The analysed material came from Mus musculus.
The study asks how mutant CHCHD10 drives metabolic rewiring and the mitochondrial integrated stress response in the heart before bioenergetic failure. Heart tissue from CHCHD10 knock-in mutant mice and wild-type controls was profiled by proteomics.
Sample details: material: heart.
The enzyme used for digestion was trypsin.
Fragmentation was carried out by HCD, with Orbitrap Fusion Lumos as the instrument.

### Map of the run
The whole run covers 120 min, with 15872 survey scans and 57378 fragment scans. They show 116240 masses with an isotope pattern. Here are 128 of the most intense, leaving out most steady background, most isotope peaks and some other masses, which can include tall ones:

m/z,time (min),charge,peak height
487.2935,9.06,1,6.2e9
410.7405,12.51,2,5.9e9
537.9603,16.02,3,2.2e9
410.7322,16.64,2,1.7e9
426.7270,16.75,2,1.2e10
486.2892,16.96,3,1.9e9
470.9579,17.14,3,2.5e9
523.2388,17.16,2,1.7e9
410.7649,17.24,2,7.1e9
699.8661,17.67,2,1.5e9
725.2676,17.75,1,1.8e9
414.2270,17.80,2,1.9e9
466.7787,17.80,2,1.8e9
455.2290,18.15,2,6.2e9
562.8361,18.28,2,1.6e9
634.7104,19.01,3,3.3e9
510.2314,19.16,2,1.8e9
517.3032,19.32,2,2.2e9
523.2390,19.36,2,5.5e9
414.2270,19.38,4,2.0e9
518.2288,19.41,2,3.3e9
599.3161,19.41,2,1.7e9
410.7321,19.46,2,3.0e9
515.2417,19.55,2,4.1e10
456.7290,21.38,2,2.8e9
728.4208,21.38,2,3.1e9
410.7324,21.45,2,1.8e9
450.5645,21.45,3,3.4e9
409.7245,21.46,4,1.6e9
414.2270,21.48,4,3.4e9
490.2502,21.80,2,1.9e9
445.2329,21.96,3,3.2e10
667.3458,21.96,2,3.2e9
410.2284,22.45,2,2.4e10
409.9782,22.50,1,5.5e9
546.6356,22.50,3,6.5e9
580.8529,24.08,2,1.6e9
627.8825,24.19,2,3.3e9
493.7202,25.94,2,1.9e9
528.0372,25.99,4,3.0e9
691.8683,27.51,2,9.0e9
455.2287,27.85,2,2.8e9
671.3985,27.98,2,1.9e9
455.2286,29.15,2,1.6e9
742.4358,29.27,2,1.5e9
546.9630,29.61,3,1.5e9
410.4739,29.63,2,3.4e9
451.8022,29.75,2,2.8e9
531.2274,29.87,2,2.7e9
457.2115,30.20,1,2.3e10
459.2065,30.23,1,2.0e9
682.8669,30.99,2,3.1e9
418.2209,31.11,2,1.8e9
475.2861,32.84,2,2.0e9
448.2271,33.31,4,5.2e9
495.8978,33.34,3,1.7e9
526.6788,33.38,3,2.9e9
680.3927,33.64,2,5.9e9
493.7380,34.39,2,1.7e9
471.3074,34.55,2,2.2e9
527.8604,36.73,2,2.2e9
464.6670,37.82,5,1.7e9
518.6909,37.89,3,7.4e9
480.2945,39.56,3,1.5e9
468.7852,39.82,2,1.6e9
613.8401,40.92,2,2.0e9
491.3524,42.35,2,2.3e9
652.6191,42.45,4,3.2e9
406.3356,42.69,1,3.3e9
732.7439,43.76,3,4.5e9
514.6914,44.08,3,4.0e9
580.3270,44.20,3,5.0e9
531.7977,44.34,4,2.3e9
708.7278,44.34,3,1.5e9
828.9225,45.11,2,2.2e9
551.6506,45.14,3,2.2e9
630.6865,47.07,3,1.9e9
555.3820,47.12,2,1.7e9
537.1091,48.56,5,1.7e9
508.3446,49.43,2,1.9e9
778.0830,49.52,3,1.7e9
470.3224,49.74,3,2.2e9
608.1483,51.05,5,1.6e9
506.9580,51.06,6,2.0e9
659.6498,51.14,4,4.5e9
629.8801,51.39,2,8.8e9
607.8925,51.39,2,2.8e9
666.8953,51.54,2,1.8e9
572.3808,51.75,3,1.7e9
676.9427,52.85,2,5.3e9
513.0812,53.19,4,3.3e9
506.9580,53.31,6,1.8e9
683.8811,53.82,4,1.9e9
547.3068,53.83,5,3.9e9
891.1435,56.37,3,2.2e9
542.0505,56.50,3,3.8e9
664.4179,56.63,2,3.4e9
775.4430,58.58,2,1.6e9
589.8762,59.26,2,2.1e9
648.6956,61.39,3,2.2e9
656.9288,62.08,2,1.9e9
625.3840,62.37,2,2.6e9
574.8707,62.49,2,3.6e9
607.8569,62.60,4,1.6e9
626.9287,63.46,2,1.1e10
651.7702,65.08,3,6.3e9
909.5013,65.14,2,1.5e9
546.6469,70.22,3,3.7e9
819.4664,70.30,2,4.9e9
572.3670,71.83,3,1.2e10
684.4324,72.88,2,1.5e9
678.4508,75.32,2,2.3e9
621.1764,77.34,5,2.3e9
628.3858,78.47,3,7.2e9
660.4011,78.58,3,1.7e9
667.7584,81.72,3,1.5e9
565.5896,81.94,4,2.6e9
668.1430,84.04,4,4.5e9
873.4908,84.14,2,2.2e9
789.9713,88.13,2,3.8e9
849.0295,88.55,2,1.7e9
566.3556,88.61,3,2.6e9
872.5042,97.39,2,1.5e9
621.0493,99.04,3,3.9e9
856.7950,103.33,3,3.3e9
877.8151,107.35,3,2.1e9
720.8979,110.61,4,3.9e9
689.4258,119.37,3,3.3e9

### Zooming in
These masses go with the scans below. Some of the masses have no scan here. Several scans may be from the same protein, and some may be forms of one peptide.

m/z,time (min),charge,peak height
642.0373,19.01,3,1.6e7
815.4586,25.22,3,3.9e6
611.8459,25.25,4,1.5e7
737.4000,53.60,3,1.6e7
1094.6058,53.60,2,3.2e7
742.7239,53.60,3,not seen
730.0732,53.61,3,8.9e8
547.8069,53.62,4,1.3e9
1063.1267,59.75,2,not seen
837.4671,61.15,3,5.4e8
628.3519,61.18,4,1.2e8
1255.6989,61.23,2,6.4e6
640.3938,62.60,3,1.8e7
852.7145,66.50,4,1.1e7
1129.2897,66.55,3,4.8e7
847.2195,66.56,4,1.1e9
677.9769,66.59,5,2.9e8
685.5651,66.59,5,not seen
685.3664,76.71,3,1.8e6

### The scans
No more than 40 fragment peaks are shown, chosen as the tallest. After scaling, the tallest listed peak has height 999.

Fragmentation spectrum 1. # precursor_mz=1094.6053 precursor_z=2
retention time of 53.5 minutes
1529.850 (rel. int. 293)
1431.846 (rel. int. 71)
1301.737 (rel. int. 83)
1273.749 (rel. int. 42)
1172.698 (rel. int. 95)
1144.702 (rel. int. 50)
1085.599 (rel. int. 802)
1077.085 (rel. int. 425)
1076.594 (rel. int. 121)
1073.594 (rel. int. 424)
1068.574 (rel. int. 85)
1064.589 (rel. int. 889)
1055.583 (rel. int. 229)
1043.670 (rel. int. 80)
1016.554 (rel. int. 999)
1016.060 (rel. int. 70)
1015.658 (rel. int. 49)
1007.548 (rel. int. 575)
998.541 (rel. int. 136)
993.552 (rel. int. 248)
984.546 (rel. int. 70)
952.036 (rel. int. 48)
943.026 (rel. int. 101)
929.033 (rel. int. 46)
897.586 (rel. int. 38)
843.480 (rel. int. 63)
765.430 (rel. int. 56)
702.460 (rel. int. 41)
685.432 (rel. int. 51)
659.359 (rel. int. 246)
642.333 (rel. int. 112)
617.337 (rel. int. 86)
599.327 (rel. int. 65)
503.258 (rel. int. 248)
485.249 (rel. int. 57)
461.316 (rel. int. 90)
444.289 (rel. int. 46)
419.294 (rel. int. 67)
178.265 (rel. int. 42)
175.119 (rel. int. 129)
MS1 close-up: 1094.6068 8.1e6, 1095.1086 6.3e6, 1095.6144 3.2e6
Ions assigned:
y1 +R 175.119
y4 +AQE 503.258
y5 +R 659.359
b1 +(+304.21)-R 461.316
b3 +IQ 702.460
b7 1172.698
b8 +E 1301.737
b10 +LD 1529.850
b10++ 765.430
b11++ +R 843.480
b13++ +AQ 943.026
b14++ +E 1007.548
y4-H2O 485.249
y5-NH3 642.333
b3-NH3 685.432
b5-NH3 897.586
b14-H2O++ 998.541
a7 1144.702
a8 1273.749
precursor-H2O++ 1085.599
First choice: (+304.21)-RIQLVEEELDRAQER (very strong)

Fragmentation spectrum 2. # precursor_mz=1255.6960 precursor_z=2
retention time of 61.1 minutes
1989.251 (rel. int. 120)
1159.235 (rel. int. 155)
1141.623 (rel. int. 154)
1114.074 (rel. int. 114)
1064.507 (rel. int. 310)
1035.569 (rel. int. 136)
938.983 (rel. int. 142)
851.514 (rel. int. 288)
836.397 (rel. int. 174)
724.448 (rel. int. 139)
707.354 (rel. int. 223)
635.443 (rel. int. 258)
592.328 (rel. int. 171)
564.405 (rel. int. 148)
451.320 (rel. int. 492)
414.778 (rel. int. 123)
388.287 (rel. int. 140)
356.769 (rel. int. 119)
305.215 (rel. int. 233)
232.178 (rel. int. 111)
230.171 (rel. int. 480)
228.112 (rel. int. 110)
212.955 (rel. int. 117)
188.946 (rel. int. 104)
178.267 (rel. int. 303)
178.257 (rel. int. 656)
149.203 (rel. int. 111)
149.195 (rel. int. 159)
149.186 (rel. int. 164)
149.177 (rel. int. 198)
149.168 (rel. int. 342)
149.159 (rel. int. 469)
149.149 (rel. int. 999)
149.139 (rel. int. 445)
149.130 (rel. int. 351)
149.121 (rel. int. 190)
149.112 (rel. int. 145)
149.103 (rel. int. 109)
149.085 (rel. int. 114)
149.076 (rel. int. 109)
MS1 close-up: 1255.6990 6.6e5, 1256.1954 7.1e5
Ions assigned:
y1 +K(+304.21) 451.320
y2 +L 564.405
y3 +A 635.443
y5 +SE 851.514
b3 +(+304.21)-GTE 592.328
b4 +D 707.354
b5 +E 836.397
b7 +LD 1064.507
tag ion 305.215
First choice: (+304.21)-GTEDELDK(+304.21)YSEALK(+304.21) (very strong)

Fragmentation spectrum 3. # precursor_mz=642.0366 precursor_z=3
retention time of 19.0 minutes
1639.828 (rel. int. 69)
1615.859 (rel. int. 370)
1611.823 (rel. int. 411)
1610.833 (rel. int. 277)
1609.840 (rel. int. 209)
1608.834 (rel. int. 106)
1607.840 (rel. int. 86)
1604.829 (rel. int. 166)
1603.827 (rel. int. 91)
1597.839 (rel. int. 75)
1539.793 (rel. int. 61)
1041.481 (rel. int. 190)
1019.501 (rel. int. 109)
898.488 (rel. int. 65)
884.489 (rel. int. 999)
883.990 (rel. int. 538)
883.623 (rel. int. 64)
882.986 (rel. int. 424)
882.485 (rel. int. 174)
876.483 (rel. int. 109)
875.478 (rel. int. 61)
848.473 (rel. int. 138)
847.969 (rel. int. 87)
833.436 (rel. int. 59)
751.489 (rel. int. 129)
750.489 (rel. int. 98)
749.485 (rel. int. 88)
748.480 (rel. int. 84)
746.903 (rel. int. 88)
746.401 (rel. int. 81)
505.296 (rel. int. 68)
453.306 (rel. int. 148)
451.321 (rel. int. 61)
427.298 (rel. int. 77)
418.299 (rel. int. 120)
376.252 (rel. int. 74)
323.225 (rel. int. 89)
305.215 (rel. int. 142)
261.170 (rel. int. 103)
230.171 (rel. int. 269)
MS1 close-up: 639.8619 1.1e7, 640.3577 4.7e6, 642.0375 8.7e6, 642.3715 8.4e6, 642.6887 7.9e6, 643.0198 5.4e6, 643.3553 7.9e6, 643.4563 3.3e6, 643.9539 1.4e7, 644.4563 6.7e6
Ions assigned:
y1 +K(+304.21) 451.321
y2 +K(+304.21) 883.623
b1 +(+304.21)-A 376.252
b2 +E 505.296
b5 +QAE 833.436
b7 +AD(+21.98) 1041.481
tag ion 305.215
First choice: (+304.21)-AEQAEADK(+304.21)K(+304.21) + a sodium ion in place of a proton (+21.982 Da) (site open) (weak)

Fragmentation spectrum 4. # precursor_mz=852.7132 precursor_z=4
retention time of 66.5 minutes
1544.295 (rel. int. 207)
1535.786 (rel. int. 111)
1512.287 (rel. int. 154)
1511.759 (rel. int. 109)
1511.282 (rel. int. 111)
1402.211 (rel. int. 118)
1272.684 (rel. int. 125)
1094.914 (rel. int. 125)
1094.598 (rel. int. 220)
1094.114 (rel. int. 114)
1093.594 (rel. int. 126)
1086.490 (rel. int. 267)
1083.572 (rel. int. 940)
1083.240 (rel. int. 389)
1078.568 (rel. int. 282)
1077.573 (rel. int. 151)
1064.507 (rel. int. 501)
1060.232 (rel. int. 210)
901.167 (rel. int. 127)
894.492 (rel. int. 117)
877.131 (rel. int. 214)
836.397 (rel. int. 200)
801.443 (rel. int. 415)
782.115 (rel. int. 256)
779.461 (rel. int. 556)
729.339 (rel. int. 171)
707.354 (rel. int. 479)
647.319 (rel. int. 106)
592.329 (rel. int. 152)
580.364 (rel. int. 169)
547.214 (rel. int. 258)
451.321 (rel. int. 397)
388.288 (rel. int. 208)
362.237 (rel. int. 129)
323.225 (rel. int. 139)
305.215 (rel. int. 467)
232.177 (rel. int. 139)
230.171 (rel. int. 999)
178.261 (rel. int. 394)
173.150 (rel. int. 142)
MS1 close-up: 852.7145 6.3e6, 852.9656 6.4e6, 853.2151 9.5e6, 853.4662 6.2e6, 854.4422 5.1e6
Relative to scan 2, this peptide measures about 897.45 Da heavier. Recurring here: that scan's b3, b4, b5, b7 and y1.
Ions assigned:
y1 +K(+304.21) 451.321
y2 +E 580.364
y4 +AQ 779.461
y5 +D 894.492
y12+++ 782.115
y15+++ +ELD 901.167
b1 +(+304.21)-G 362.237
b3 +TE 592.329
b4 +D 707.354
b5 +E 836.397
b7 +LD 1064.507
b15+++ 877.131
tag ion 305.215
First choice: (+304.21)-GTEDELDK(+304.21)YSEALK(+304.21)DAQEK(+304.21), carrying a sodium ion in place of a proton (+21.982 Da) at an undetermined site (strong)

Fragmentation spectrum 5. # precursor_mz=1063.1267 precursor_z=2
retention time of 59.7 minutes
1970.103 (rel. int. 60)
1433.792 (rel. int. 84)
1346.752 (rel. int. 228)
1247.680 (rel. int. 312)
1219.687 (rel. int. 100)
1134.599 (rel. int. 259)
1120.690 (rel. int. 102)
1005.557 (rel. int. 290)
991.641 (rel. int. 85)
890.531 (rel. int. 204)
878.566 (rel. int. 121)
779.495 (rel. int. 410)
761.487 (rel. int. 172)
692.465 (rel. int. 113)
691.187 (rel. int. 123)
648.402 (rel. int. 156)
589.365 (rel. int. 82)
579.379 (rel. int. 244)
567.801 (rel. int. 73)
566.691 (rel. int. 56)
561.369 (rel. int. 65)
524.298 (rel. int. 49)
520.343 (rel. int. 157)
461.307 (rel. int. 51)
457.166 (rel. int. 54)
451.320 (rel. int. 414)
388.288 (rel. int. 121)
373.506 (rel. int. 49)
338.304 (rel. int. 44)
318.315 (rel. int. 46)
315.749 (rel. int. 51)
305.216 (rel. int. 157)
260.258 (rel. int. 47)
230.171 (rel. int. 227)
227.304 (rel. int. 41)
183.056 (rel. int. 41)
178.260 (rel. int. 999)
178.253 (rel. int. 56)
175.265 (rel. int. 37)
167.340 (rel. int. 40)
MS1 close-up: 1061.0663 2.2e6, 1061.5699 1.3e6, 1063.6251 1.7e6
Ions assigned:
y1 +K(+304.21) 451.320
y2 +Q 579.379
y3 +L 692.465
y4 +S 779.495
y5 +V 878.566
y6 +L 991.641
y7 +E 1120.690
b2 +SK(+304.21) 520.343
b3 +Q 648.402
b4 +L 761.487
b5 +E 890.531
b6 +D 1005.557
b7 +E 1134.599
b7++ 567.801
b8 +L 1247.680
b9 +V 1346.752
b10 +S 1433.792
y2-H2O 561.369
a8 1219.687
tag ion 305.216
First choice: SK(+304.21)QLEDELVSLQK(+304.21) (very strong)

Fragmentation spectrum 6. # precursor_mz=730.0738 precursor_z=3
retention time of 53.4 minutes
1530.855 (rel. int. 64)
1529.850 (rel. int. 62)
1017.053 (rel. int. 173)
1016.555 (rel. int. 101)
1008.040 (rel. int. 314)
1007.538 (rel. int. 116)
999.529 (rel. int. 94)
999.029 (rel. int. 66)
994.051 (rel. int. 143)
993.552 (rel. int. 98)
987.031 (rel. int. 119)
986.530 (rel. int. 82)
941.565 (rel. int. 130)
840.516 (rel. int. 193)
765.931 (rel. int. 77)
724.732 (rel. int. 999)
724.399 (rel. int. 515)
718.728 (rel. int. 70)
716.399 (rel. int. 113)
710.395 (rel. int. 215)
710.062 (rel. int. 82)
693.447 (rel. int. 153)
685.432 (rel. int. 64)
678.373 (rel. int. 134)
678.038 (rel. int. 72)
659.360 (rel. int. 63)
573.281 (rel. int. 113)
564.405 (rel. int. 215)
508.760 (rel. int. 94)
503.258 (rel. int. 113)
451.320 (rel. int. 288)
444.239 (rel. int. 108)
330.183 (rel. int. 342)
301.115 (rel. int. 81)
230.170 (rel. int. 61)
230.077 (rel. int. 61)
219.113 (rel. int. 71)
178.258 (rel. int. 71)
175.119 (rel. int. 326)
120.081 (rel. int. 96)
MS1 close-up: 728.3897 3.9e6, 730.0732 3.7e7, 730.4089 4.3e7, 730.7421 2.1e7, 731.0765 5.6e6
The same neutral mass as scan 1, at another charge and at about the same time. Shared peaks include that scan's b10, y1, y4 and y5.
Ions assigned:
y1 +R 175.119
y4 +AQE 503.258
y5 +R 659.360
y5++ 330.183
y7++ +LD 444.239
y8++ +E 508.760
y9++ +E 573.281
b10 1529.850
b3-NH3 685.432
b14-NH3++ 999.029
precursor-NH3+++ 724.399
precursor-NH3+++ isotope 724.732
b14-NH3++ isotope 999.529
b10 isotope 1530.855
First choice: (+304.21)-RIQLVEEELDRAQER (strong)

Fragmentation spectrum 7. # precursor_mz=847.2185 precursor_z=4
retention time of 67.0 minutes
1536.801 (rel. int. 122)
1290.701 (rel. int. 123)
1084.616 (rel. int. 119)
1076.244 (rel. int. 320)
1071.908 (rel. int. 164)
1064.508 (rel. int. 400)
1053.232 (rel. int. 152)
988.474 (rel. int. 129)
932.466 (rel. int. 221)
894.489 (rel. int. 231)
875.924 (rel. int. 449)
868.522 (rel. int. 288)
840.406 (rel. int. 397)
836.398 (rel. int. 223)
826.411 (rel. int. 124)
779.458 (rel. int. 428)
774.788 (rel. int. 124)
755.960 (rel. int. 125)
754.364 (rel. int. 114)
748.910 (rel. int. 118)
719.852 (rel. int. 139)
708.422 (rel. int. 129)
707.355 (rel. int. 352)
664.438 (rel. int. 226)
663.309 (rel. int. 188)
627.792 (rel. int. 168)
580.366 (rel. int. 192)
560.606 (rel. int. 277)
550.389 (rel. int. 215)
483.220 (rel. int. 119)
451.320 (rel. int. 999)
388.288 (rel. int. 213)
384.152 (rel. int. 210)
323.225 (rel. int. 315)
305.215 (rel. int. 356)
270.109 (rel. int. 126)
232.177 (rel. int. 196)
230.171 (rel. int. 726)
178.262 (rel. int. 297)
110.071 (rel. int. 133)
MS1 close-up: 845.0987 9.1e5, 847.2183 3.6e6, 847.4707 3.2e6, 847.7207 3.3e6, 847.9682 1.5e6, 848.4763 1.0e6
Compared with scan 4, the neutral mass is about 21.98 Da lighter. Shared peaks include scan 4's b4, b5, b7, y1, y2, y4 and y5. Shifted by that mass, divided by the ion's charge: scan 4's y12+++ to 774.788.
Ions assigned:
y1 +K(+304.21) 451.320
y2 +E 580.366
y3 +Q 708.422
y4 +A 779.458
y5 +D 894.489
y8++ +ALK(+304.21) 755.960
y12+++ 774.788
b4 707.355
b5 +E 836.398
b7 +LD 1064.508
b8++ +K(+304.21) 748.910
tag ion 305.215
First choice: (+304.21)-GTEDELDK(+304.21)YSEALK(+304.21)DAQEK(+304.21) (very strong)

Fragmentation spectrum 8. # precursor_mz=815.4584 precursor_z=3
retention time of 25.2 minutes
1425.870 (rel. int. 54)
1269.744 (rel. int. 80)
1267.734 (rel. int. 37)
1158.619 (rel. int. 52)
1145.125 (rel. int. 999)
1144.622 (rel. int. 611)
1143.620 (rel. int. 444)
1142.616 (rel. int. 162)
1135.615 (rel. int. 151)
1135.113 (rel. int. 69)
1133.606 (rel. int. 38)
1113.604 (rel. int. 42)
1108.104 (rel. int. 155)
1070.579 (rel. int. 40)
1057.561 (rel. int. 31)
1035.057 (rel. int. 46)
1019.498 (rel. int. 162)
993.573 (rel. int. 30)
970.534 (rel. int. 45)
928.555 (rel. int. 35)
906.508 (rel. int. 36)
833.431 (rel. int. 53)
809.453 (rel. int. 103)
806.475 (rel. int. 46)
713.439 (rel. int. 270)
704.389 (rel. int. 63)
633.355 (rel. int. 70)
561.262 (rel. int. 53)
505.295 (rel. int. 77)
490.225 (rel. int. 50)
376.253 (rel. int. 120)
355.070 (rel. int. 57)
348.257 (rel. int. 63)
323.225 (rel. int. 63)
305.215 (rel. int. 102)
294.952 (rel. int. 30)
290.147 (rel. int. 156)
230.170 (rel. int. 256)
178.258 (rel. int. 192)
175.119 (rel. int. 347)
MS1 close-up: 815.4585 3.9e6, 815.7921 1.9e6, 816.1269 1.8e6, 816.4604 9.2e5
Ions assigned:
y1 +R 175.119
y2 +D 290.147
y4 +AE 490.225
y5 +A 561.262
y6 +K(+304.21) 993.573
y7 +K(+304.21) 1425.870
y7++ 713.439
y9++ +AD 806.475
y11++ +AE 906.508
y12++ +Q 970.534
y13++ +E 1035.057
b1 +(+304.21)-A 376.253
b2 +E 505.295
b3 +Q 633.355
b4 +A 704.389
b5 +E 833.431
b7 +AD 1019.498
b13++ 1135.615
a1 348.257
precursor-H2O+++ 809.453
tag ion 305.215
First choice: (+304.21)-AEQAEADK(+304.21)K(+304.21)AAEDR (very strong)

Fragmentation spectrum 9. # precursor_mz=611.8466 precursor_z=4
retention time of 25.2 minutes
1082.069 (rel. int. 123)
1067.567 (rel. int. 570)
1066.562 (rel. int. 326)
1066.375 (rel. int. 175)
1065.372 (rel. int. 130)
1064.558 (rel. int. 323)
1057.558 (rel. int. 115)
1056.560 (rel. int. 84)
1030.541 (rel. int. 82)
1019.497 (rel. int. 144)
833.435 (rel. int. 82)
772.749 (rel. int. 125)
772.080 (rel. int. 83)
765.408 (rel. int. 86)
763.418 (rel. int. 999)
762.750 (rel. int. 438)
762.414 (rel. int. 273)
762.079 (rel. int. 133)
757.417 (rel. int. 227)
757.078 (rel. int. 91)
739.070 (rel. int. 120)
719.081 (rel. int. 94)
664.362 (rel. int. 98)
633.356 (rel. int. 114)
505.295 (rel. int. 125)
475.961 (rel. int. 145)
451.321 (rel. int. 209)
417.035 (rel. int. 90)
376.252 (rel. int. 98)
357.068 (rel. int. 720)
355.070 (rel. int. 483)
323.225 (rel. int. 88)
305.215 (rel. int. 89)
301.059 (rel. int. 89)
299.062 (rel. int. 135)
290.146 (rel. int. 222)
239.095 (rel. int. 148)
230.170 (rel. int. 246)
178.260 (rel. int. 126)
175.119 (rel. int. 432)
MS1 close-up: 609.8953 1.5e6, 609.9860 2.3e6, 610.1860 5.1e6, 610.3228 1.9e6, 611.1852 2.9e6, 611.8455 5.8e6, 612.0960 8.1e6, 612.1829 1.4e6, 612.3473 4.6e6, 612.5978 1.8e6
Same neutral mass as scan 8, at another charge and at about the same time. Shared peaks include that scan's b1, b2, b3, b5, b7, y1 and y2.
Ions assigned:
y1 +R 175.119
y2 +D 290.146
y7+++ 475.961
b1 +(+304.21)-A 376.252
b2 +E 505.295
b3 +Q 633.356
b5 +AE 833.435
b7 +AD 1019.497
b12+++ 719.081
b13+++ +D 757.417
tag ion 305.215
First choice: (+304.21)-AEQAEADK(+304.21)K(+304.21)AAEDR (very strong)

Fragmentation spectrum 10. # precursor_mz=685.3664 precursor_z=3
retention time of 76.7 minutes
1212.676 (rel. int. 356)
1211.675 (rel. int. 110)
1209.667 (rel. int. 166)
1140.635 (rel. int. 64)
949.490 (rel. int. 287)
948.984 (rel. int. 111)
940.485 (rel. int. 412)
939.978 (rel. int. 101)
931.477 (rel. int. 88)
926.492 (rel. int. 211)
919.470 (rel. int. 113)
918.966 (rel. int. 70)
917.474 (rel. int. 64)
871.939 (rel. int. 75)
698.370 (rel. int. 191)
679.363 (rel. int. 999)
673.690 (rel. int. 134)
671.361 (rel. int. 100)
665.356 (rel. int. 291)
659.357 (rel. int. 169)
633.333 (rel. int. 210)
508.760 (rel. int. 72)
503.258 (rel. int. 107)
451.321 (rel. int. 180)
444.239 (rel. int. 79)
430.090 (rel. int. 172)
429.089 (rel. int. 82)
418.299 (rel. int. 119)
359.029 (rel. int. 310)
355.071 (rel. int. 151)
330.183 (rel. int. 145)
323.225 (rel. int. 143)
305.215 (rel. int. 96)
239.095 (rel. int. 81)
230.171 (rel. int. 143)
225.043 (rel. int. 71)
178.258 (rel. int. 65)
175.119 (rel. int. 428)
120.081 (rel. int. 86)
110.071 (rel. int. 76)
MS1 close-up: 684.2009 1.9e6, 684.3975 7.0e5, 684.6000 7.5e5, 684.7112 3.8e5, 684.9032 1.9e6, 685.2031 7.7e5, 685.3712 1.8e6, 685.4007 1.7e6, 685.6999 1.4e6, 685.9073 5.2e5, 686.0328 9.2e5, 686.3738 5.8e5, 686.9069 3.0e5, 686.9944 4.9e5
Ions assigned:
y1 +R 175.119
y4 +AQE 503.258
y5 +R 659.357
y5++ 330.183
y7++ +LD 444.239
y8++ +E 508.760
b1 +(+304.21)-I 418.299
b13++ 940.485
b13-H2O++ 931.477
precursor-H2O+++ 679.363
tag ion 305.215
First choice: (+304.21)-IQLVEEELDRAQER with a sodium ion in place of a proton (+21.982 Da); the site is not settled (weak)

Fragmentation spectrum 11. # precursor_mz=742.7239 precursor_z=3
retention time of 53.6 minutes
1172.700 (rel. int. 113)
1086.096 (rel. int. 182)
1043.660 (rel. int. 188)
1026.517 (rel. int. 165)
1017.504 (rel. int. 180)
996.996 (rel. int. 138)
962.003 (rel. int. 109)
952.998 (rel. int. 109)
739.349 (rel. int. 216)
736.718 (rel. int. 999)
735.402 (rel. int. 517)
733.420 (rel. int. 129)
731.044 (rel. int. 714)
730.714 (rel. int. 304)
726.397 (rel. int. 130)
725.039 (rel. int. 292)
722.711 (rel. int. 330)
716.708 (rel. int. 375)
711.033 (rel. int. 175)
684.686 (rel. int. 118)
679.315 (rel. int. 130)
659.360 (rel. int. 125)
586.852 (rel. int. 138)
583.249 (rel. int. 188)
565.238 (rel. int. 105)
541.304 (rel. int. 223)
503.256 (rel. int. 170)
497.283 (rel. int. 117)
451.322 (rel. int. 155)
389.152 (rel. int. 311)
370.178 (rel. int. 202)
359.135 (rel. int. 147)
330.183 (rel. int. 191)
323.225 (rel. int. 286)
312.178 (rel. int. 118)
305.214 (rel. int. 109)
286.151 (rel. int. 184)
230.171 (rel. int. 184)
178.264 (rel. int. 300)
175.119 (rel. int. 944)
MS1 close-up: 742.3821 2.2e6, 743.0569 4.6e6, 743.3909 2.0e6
Ions assigned:
y1 +R 175.119
y4 +AQE 503.256
y5 +R 659.360
y5++ 330.183
b6 1043.660
b7 +E 1172.700
b7++ 586.852
b13++ 962.003
b14++ +E 1026.517
y2-H2O 286.151
y9-H2O++ 583.249
b13-H2O++ 952.998
precursor-H2O+++ 736.718
tag ion 305.214
First choice: (+304.21)-RIQLVEEELDRAQER and a calcium ion in place of two protons (+37.947 Da), position not fixed by the fragments (weak)

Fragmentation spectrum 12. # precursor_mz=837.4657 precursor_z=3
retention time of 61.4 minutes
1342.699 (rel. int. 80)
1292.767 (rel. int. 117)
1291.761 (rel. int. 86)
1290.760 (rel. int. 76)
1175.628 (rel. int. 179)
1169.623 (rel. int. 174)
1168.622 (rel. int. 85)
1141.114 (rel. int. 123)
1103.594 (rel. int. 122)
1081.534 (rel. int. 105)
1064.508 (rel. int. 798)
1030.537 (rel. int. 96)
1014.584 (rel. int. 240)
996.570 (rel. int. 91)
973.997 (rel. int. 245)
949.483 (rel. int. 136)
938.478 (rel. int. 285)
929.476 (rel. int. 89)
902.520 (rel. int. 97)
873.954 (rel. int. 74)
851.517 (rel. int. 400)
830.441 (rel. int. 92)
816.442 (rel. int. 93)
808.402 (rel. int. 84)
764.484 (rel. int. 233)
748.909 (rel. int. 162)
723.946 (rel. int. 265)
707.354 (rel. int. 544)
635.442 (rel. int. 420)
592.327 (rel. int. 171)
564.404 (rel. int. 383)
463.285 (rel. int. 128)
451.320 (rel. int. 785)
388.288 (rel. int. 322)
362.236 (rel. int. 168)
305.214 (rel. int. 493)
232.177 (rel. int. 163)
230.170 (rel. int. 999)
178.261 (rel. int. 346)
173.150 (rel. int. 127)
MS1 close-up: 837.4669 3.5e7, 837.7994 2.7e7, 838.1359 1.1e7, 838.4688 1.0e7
The same neutral mass as scan 2, at another charge and at about the same time. Shared peaks include that scan's b3, b4, b7, y1, y2, y3 and y5.
Ions assigned:
y1 +K(+304.21) 451.320
y2 +L 564.404
y3 +A 635.442
y4 +E 764.484
y5 +S 851.517
y6 +Y 1014.584
y7++ +K(+304.21) 723.946
y10++ +ELD 902.520
b1 +(+304.21)-G 362.236
b2 +T 463.285
b3 +E 592.327
b4 +D 707.354
b6 +EL 949.483
b7 +D 1064.508
b8++ +K(+304.21) 748.909
b9++ +Y 830.441
b10++ +S 873.954
b11++ +E 938.478
b12++ +A 973.997
b13++ +L 1030.537
y6-H2O 996.570
b11-H2O++ 929.476
tag ion 305.214
First choice: (+304.21)-GTEDELDK(+304.21)YSEALK(+304.21) (very strong)

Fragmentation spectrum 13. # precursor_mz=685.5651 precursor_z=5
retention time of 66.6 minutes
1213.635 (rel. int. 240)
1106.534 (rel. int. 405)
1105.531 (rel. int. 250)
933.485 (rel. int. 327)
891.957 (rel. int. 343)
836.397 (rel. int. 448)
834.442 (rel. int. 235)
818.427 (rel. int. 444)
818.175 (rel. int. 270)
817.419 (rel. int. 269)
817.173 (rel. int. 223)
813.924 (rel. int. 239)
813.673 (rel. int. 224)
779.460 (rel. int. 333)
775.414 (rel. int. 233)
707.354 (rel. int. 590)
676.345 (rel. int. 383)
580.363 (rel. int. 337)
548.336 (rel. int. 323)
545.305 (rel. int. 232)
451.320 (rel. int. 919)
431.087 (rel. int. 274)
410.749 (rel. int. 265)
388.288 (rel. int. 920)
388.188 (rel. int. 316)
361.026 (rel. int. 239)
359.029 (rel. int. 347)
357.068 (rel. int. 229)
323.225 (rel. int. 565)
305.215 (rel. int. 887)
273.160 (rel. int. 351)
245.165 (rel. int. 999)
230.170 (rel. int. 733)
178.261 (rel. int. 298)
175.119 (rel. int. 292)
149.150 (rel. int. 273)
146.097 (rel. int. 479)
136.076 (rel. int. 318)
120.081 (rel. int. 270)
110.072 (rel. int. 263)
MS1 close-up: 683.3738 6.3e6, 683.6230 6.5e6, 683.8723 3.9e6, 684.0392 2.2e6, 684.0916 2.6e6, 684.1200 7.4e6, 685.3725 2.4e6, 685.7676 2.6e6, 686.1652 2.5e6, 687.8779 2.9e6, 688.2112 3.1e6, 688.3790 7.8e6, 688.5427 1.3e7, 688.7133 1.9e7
Ions assigned:
y1 +K(+304.21) 451.320
y2 +E 580.363
y4 +AQ 779.460
b4 707.354
b5 +E 836.397
imm. Y 136.076
tag ion 305.215
First choice: (+304.21)-GTEDELDK(+304.21)YSEALK(+304.21)DAQEK(+304.21), carrying a calcium ion in place of two protons (+37.947 Da) at an undetermined site (weak)

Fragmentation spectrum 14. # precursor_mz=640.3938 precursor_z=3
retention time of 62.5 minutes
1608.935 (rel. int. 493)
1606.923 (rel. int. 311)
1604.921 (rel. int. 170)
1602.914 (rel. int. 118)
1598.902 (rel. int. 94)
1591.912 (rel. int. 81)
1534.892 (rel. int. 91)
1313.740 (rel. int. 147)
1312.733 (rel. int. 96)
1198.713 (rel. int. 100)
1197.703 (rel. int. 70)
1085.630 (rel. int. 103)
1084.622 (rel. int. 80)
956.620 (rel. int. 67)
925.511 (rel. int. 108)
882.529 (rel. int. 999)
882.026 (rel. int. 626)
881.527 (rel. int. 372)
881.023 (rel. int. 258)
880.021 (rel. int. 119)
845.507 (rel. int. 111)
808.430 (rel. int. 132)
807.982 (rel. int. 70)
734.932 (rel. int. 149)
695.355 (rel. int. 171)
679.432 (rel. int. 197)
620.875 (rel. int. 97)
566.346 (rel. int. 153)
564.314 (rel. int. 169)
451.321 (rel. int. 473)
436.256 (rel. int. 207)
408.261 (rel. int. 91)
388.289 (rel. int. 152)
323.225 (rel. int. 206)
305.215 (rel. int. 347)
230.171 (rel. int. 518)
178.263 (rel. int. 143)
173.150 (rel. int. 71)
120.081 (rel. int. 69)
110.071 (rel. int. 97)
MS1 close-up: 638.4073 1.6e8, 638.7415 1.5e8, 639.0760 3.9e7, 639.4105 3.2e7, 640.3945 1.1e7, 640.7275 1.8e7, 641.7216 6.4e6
Ions assigned:
y1 +K(+304.21) 451.321
y2 +D 566.346
y3 +L 679.432
b1 +(+304.21)-M 436.256
b2 +Q 564.314
b3 +M 695.355
b5++ +LK(+304.21) 620.875
b7++ +LD 734.932
a1 408.261
tag ion 305.215
First choice: (+304.21)-MQMLK(+304.21)LDK(+304.21) (very strong)

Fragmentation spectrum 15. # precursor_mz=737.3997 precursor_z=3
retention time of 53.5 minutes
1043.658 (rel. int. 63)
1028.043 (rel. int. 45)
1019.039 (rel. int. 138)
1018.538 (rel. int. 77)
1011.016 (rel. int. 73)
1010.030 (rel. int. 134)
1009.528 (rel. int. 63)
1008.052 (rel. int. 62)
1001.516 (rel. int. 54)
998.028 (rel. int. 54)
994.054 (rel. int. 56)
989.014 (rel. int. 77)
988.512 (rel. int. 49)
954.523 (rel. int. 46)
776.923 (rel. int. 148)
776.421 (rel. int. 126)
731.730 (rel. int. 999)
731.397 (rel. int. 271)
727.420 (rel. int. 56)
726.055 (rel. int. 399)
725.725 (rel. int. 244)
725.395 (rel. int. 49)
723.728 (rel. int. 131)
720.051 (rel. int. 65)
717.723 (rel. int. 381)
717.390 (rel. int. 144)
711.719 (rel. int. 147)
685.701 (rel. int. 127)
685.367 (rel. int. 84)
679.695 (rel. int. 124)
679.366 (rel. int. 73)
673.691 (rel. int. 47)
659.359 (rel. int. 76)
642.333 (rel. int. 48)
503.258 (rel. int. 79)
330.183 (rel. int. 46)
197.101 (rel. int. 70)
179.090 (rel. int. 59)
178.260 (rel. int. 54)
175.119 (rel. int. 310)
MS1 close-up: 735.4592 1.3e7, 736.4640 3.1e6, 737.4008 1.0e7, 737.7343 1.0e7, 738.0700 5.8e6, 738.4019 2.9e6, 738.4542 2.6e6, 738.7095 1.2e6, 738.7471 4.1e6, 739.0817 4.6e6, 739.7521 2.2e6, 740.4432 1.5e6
Ions assigned:
y1 +R 175.119
y4 +AQE 503.258
y5 +R 659.359
y5++ 330.183
b6 1043.658
b10++ 776.421
b14++ 1018.538
y5-NH3 642.333
b14-H2O++ 1009.528
b14-NH3++ 1010.030
precursor-H2O+++ 731.397
precursor-NH3+++ 731.730
b10++ isotope 776.923
b14++ isotope 1019.039
First choice: (+304.21)-RIQLVEEELDRAQER with a sodium ion in place of a proton (+21.982 Da); the site is not settled (weak)

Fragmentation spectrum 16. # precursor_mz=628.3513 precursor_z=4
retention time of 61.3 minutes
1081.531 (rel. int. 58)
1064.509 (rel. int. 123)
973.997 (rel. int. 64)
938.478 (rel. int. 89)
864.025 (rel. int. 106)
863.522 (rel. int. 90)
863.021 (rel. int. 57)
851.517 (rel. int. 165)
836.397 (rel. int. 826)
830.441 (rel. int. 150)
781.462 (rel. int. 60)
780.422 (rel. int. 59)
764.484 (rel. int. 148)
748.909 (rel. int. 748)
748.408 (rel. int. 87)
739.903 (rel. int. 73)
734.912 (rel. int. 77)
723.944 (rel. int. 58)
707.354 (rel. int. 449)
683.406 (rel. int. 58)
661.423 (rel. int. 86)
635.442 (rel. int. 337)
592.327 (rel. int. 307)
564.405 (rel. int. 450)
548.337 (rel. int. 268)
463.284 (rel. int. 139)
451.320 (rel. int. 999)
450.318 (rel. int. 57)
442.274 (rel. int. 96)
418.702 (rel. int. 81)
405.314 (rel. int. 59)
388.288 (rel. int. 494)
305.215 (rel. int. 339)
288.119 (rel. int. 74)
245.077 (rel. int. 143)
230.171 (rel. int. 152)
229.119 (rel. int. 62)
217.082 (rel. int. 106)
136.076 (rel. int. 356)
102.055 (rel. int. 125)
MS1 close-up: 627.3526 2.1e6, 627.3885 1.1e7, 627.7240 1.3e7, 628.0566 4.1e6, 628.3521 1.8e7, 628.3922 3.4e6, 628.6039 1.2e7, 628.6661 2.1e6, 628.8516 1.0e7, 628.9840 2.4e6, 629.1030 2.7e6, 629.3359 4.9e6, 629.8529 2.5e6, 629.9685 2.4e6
The same neutral mass as scan 12, at another charge and at about the same time. Shared peaks include that scan's b11++, b12++, y1, y2, y3, y4, y5 and y7++.
Ions assigned:
y1 +K(+304.21) 451.320
y2 +L 564.405
y3 +A 635.442
y4 +E 764.484
y5 +S 851.517
y7++ +K(+304.21)Y 723.944
y8++ +D 781.462
b2 +(+304.21)-GT 463.284
b3 +E 592.327
b4 +D 707.354
b5 +E 836.397
b7 +LD 1064.509
b8++ +K(+304.21) 748.909
b9++ +Y 830.441
b11++ +SE 938.478
b12++ +A 973.997
b8-H2O++ 739.903
internal-SE 217.082
internal-LD 229.119
internal-ED 245.077
internal-SEA 288.119
internal-DK(+304.21) 548.337
internal-LDK(+304.21) 661.423
internal-K(+304.21)YS 683.406
imm. E 102.055
imm. Y 136.076
tag ion 305.215
First choice: (+304.21)-GTEDELDK(+304.21)YSEALK(+304.21) (very strong)

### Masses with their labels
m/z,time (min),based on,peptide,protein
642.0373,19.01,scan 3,"(+304.21)-AEQAEADK(+304.21)K(+304.21) plus a sodium ion in place of a proton (+21.982 Da), site not determined (only a guess)","Tpm1 (or a close relative), if the peptide is right"
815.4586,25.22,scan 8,(+304.21)-AEQAEADK(+304.21)K(+304.21)AAEDR,Tpm1
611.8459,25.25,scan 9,(+304.21)-AEQAEADK(+304.21)K(+304.21)AAEDR,Tpm1
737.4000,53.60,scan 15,"(+304.21)-RIQLVEEELDRAQER plus a sodium ion in place of a proton (+21.982 Da), site not determined (only a guess)","Tpm1 (or a close relative), if the peptide is right"
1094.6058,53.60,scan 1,(+304.21)-RIQLVEEELDRAQER,Tpm1 (or a close relative)
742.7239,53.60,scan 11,(+304.21)-RIQLVEEELDRAQER + a calcium ion in place of two protons (+37.947 Da) (site open) (only a guess),"Tpm1 (or a close relative), if the peptide is right"
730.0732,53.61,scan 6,(+304.21)-RIQLVEEELDRAQER,Tpm1 (or a close relative)
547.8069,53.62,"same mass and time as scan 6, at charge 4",(+304.21)-RIQLVEEELDRAQER,Tpm1 (or a close relative)
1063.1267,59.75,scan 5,SK(+304.21)QLEDELVSLQK(+304.21),Tpm1
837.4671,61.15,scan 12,(+304.21)-GTEDELDK(+304.21)YSEALK(+304.21),Tpm1 (or a close relative)
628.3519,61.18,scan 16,(+304.21)-GTEDELDK(+304.21)YSEALK(+304.21),Tpm1 (or a close relative)
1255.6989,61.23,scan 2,(+304.21)-GTEDELDK(+304.21)YSEALK(+304.21),Tpm1 (or a close relative)
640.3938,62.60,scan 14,(+304.21)-MQMLK(+304.21)LDK(+304.21),Tpm1 (or a close relative)
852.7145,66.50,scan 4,"(+304.21)-GTEDELDK(+304.21)YSEALK(+304.21)DAQEK(+304.21), carrying a sodium ion in place of a proton (+21.982 Da) at an undetermined site",Tpm1 (or a close relative)
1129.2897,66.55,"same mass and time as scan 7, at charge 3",(+304.21)-GTEDELDK(+304.21)YSEALK(+304.21)DAQEK(+304.21),Tpm1 (or a close relative)
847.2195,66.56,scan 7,(+304.21)-GTEDELDK(+304.21)YSEALK(+304.21)DAQEK(+304.21),Tpm1 (or a close relative)
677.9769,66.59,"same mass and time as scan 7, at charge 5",(+304.21)-GTEDELDK(+304.21)YSEALK(+304.21)DAQEK(+304.21),Tpm1 (or a close relative)
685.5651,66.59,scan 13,"(+304.21)-GTEDELDK(+304.21)YSEALK(+304.21)DAQEK(+304.21), carrying a calcium ion in place of two protons (+37.947 Da) at an undetermined site (only a guess)","Tpm1 (or a close relative), if the peptide is right"
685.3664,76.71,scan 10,"(+304.21)-IQLVEEELDRAQER, carrying a sodium ion in place of a proton (+21.982 Da) at an undetermined site (only a guess)","Tpm1 (or a close relative), if the peptide is right"

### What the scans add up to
- Scans 1, 2, 4, 5, 6, 7, 8, 9, 12, 14 and 16: 6 peptides of Tropomyosin alpha-1 chain (Tpm1, P58771). These scans cover residues 8-15, 22-48, 52-70 and 91-105 of its 284 residues. 4 of the peptides could also come from a close relative. Scans 3, 10, 11, 13 and 15 may belong here too.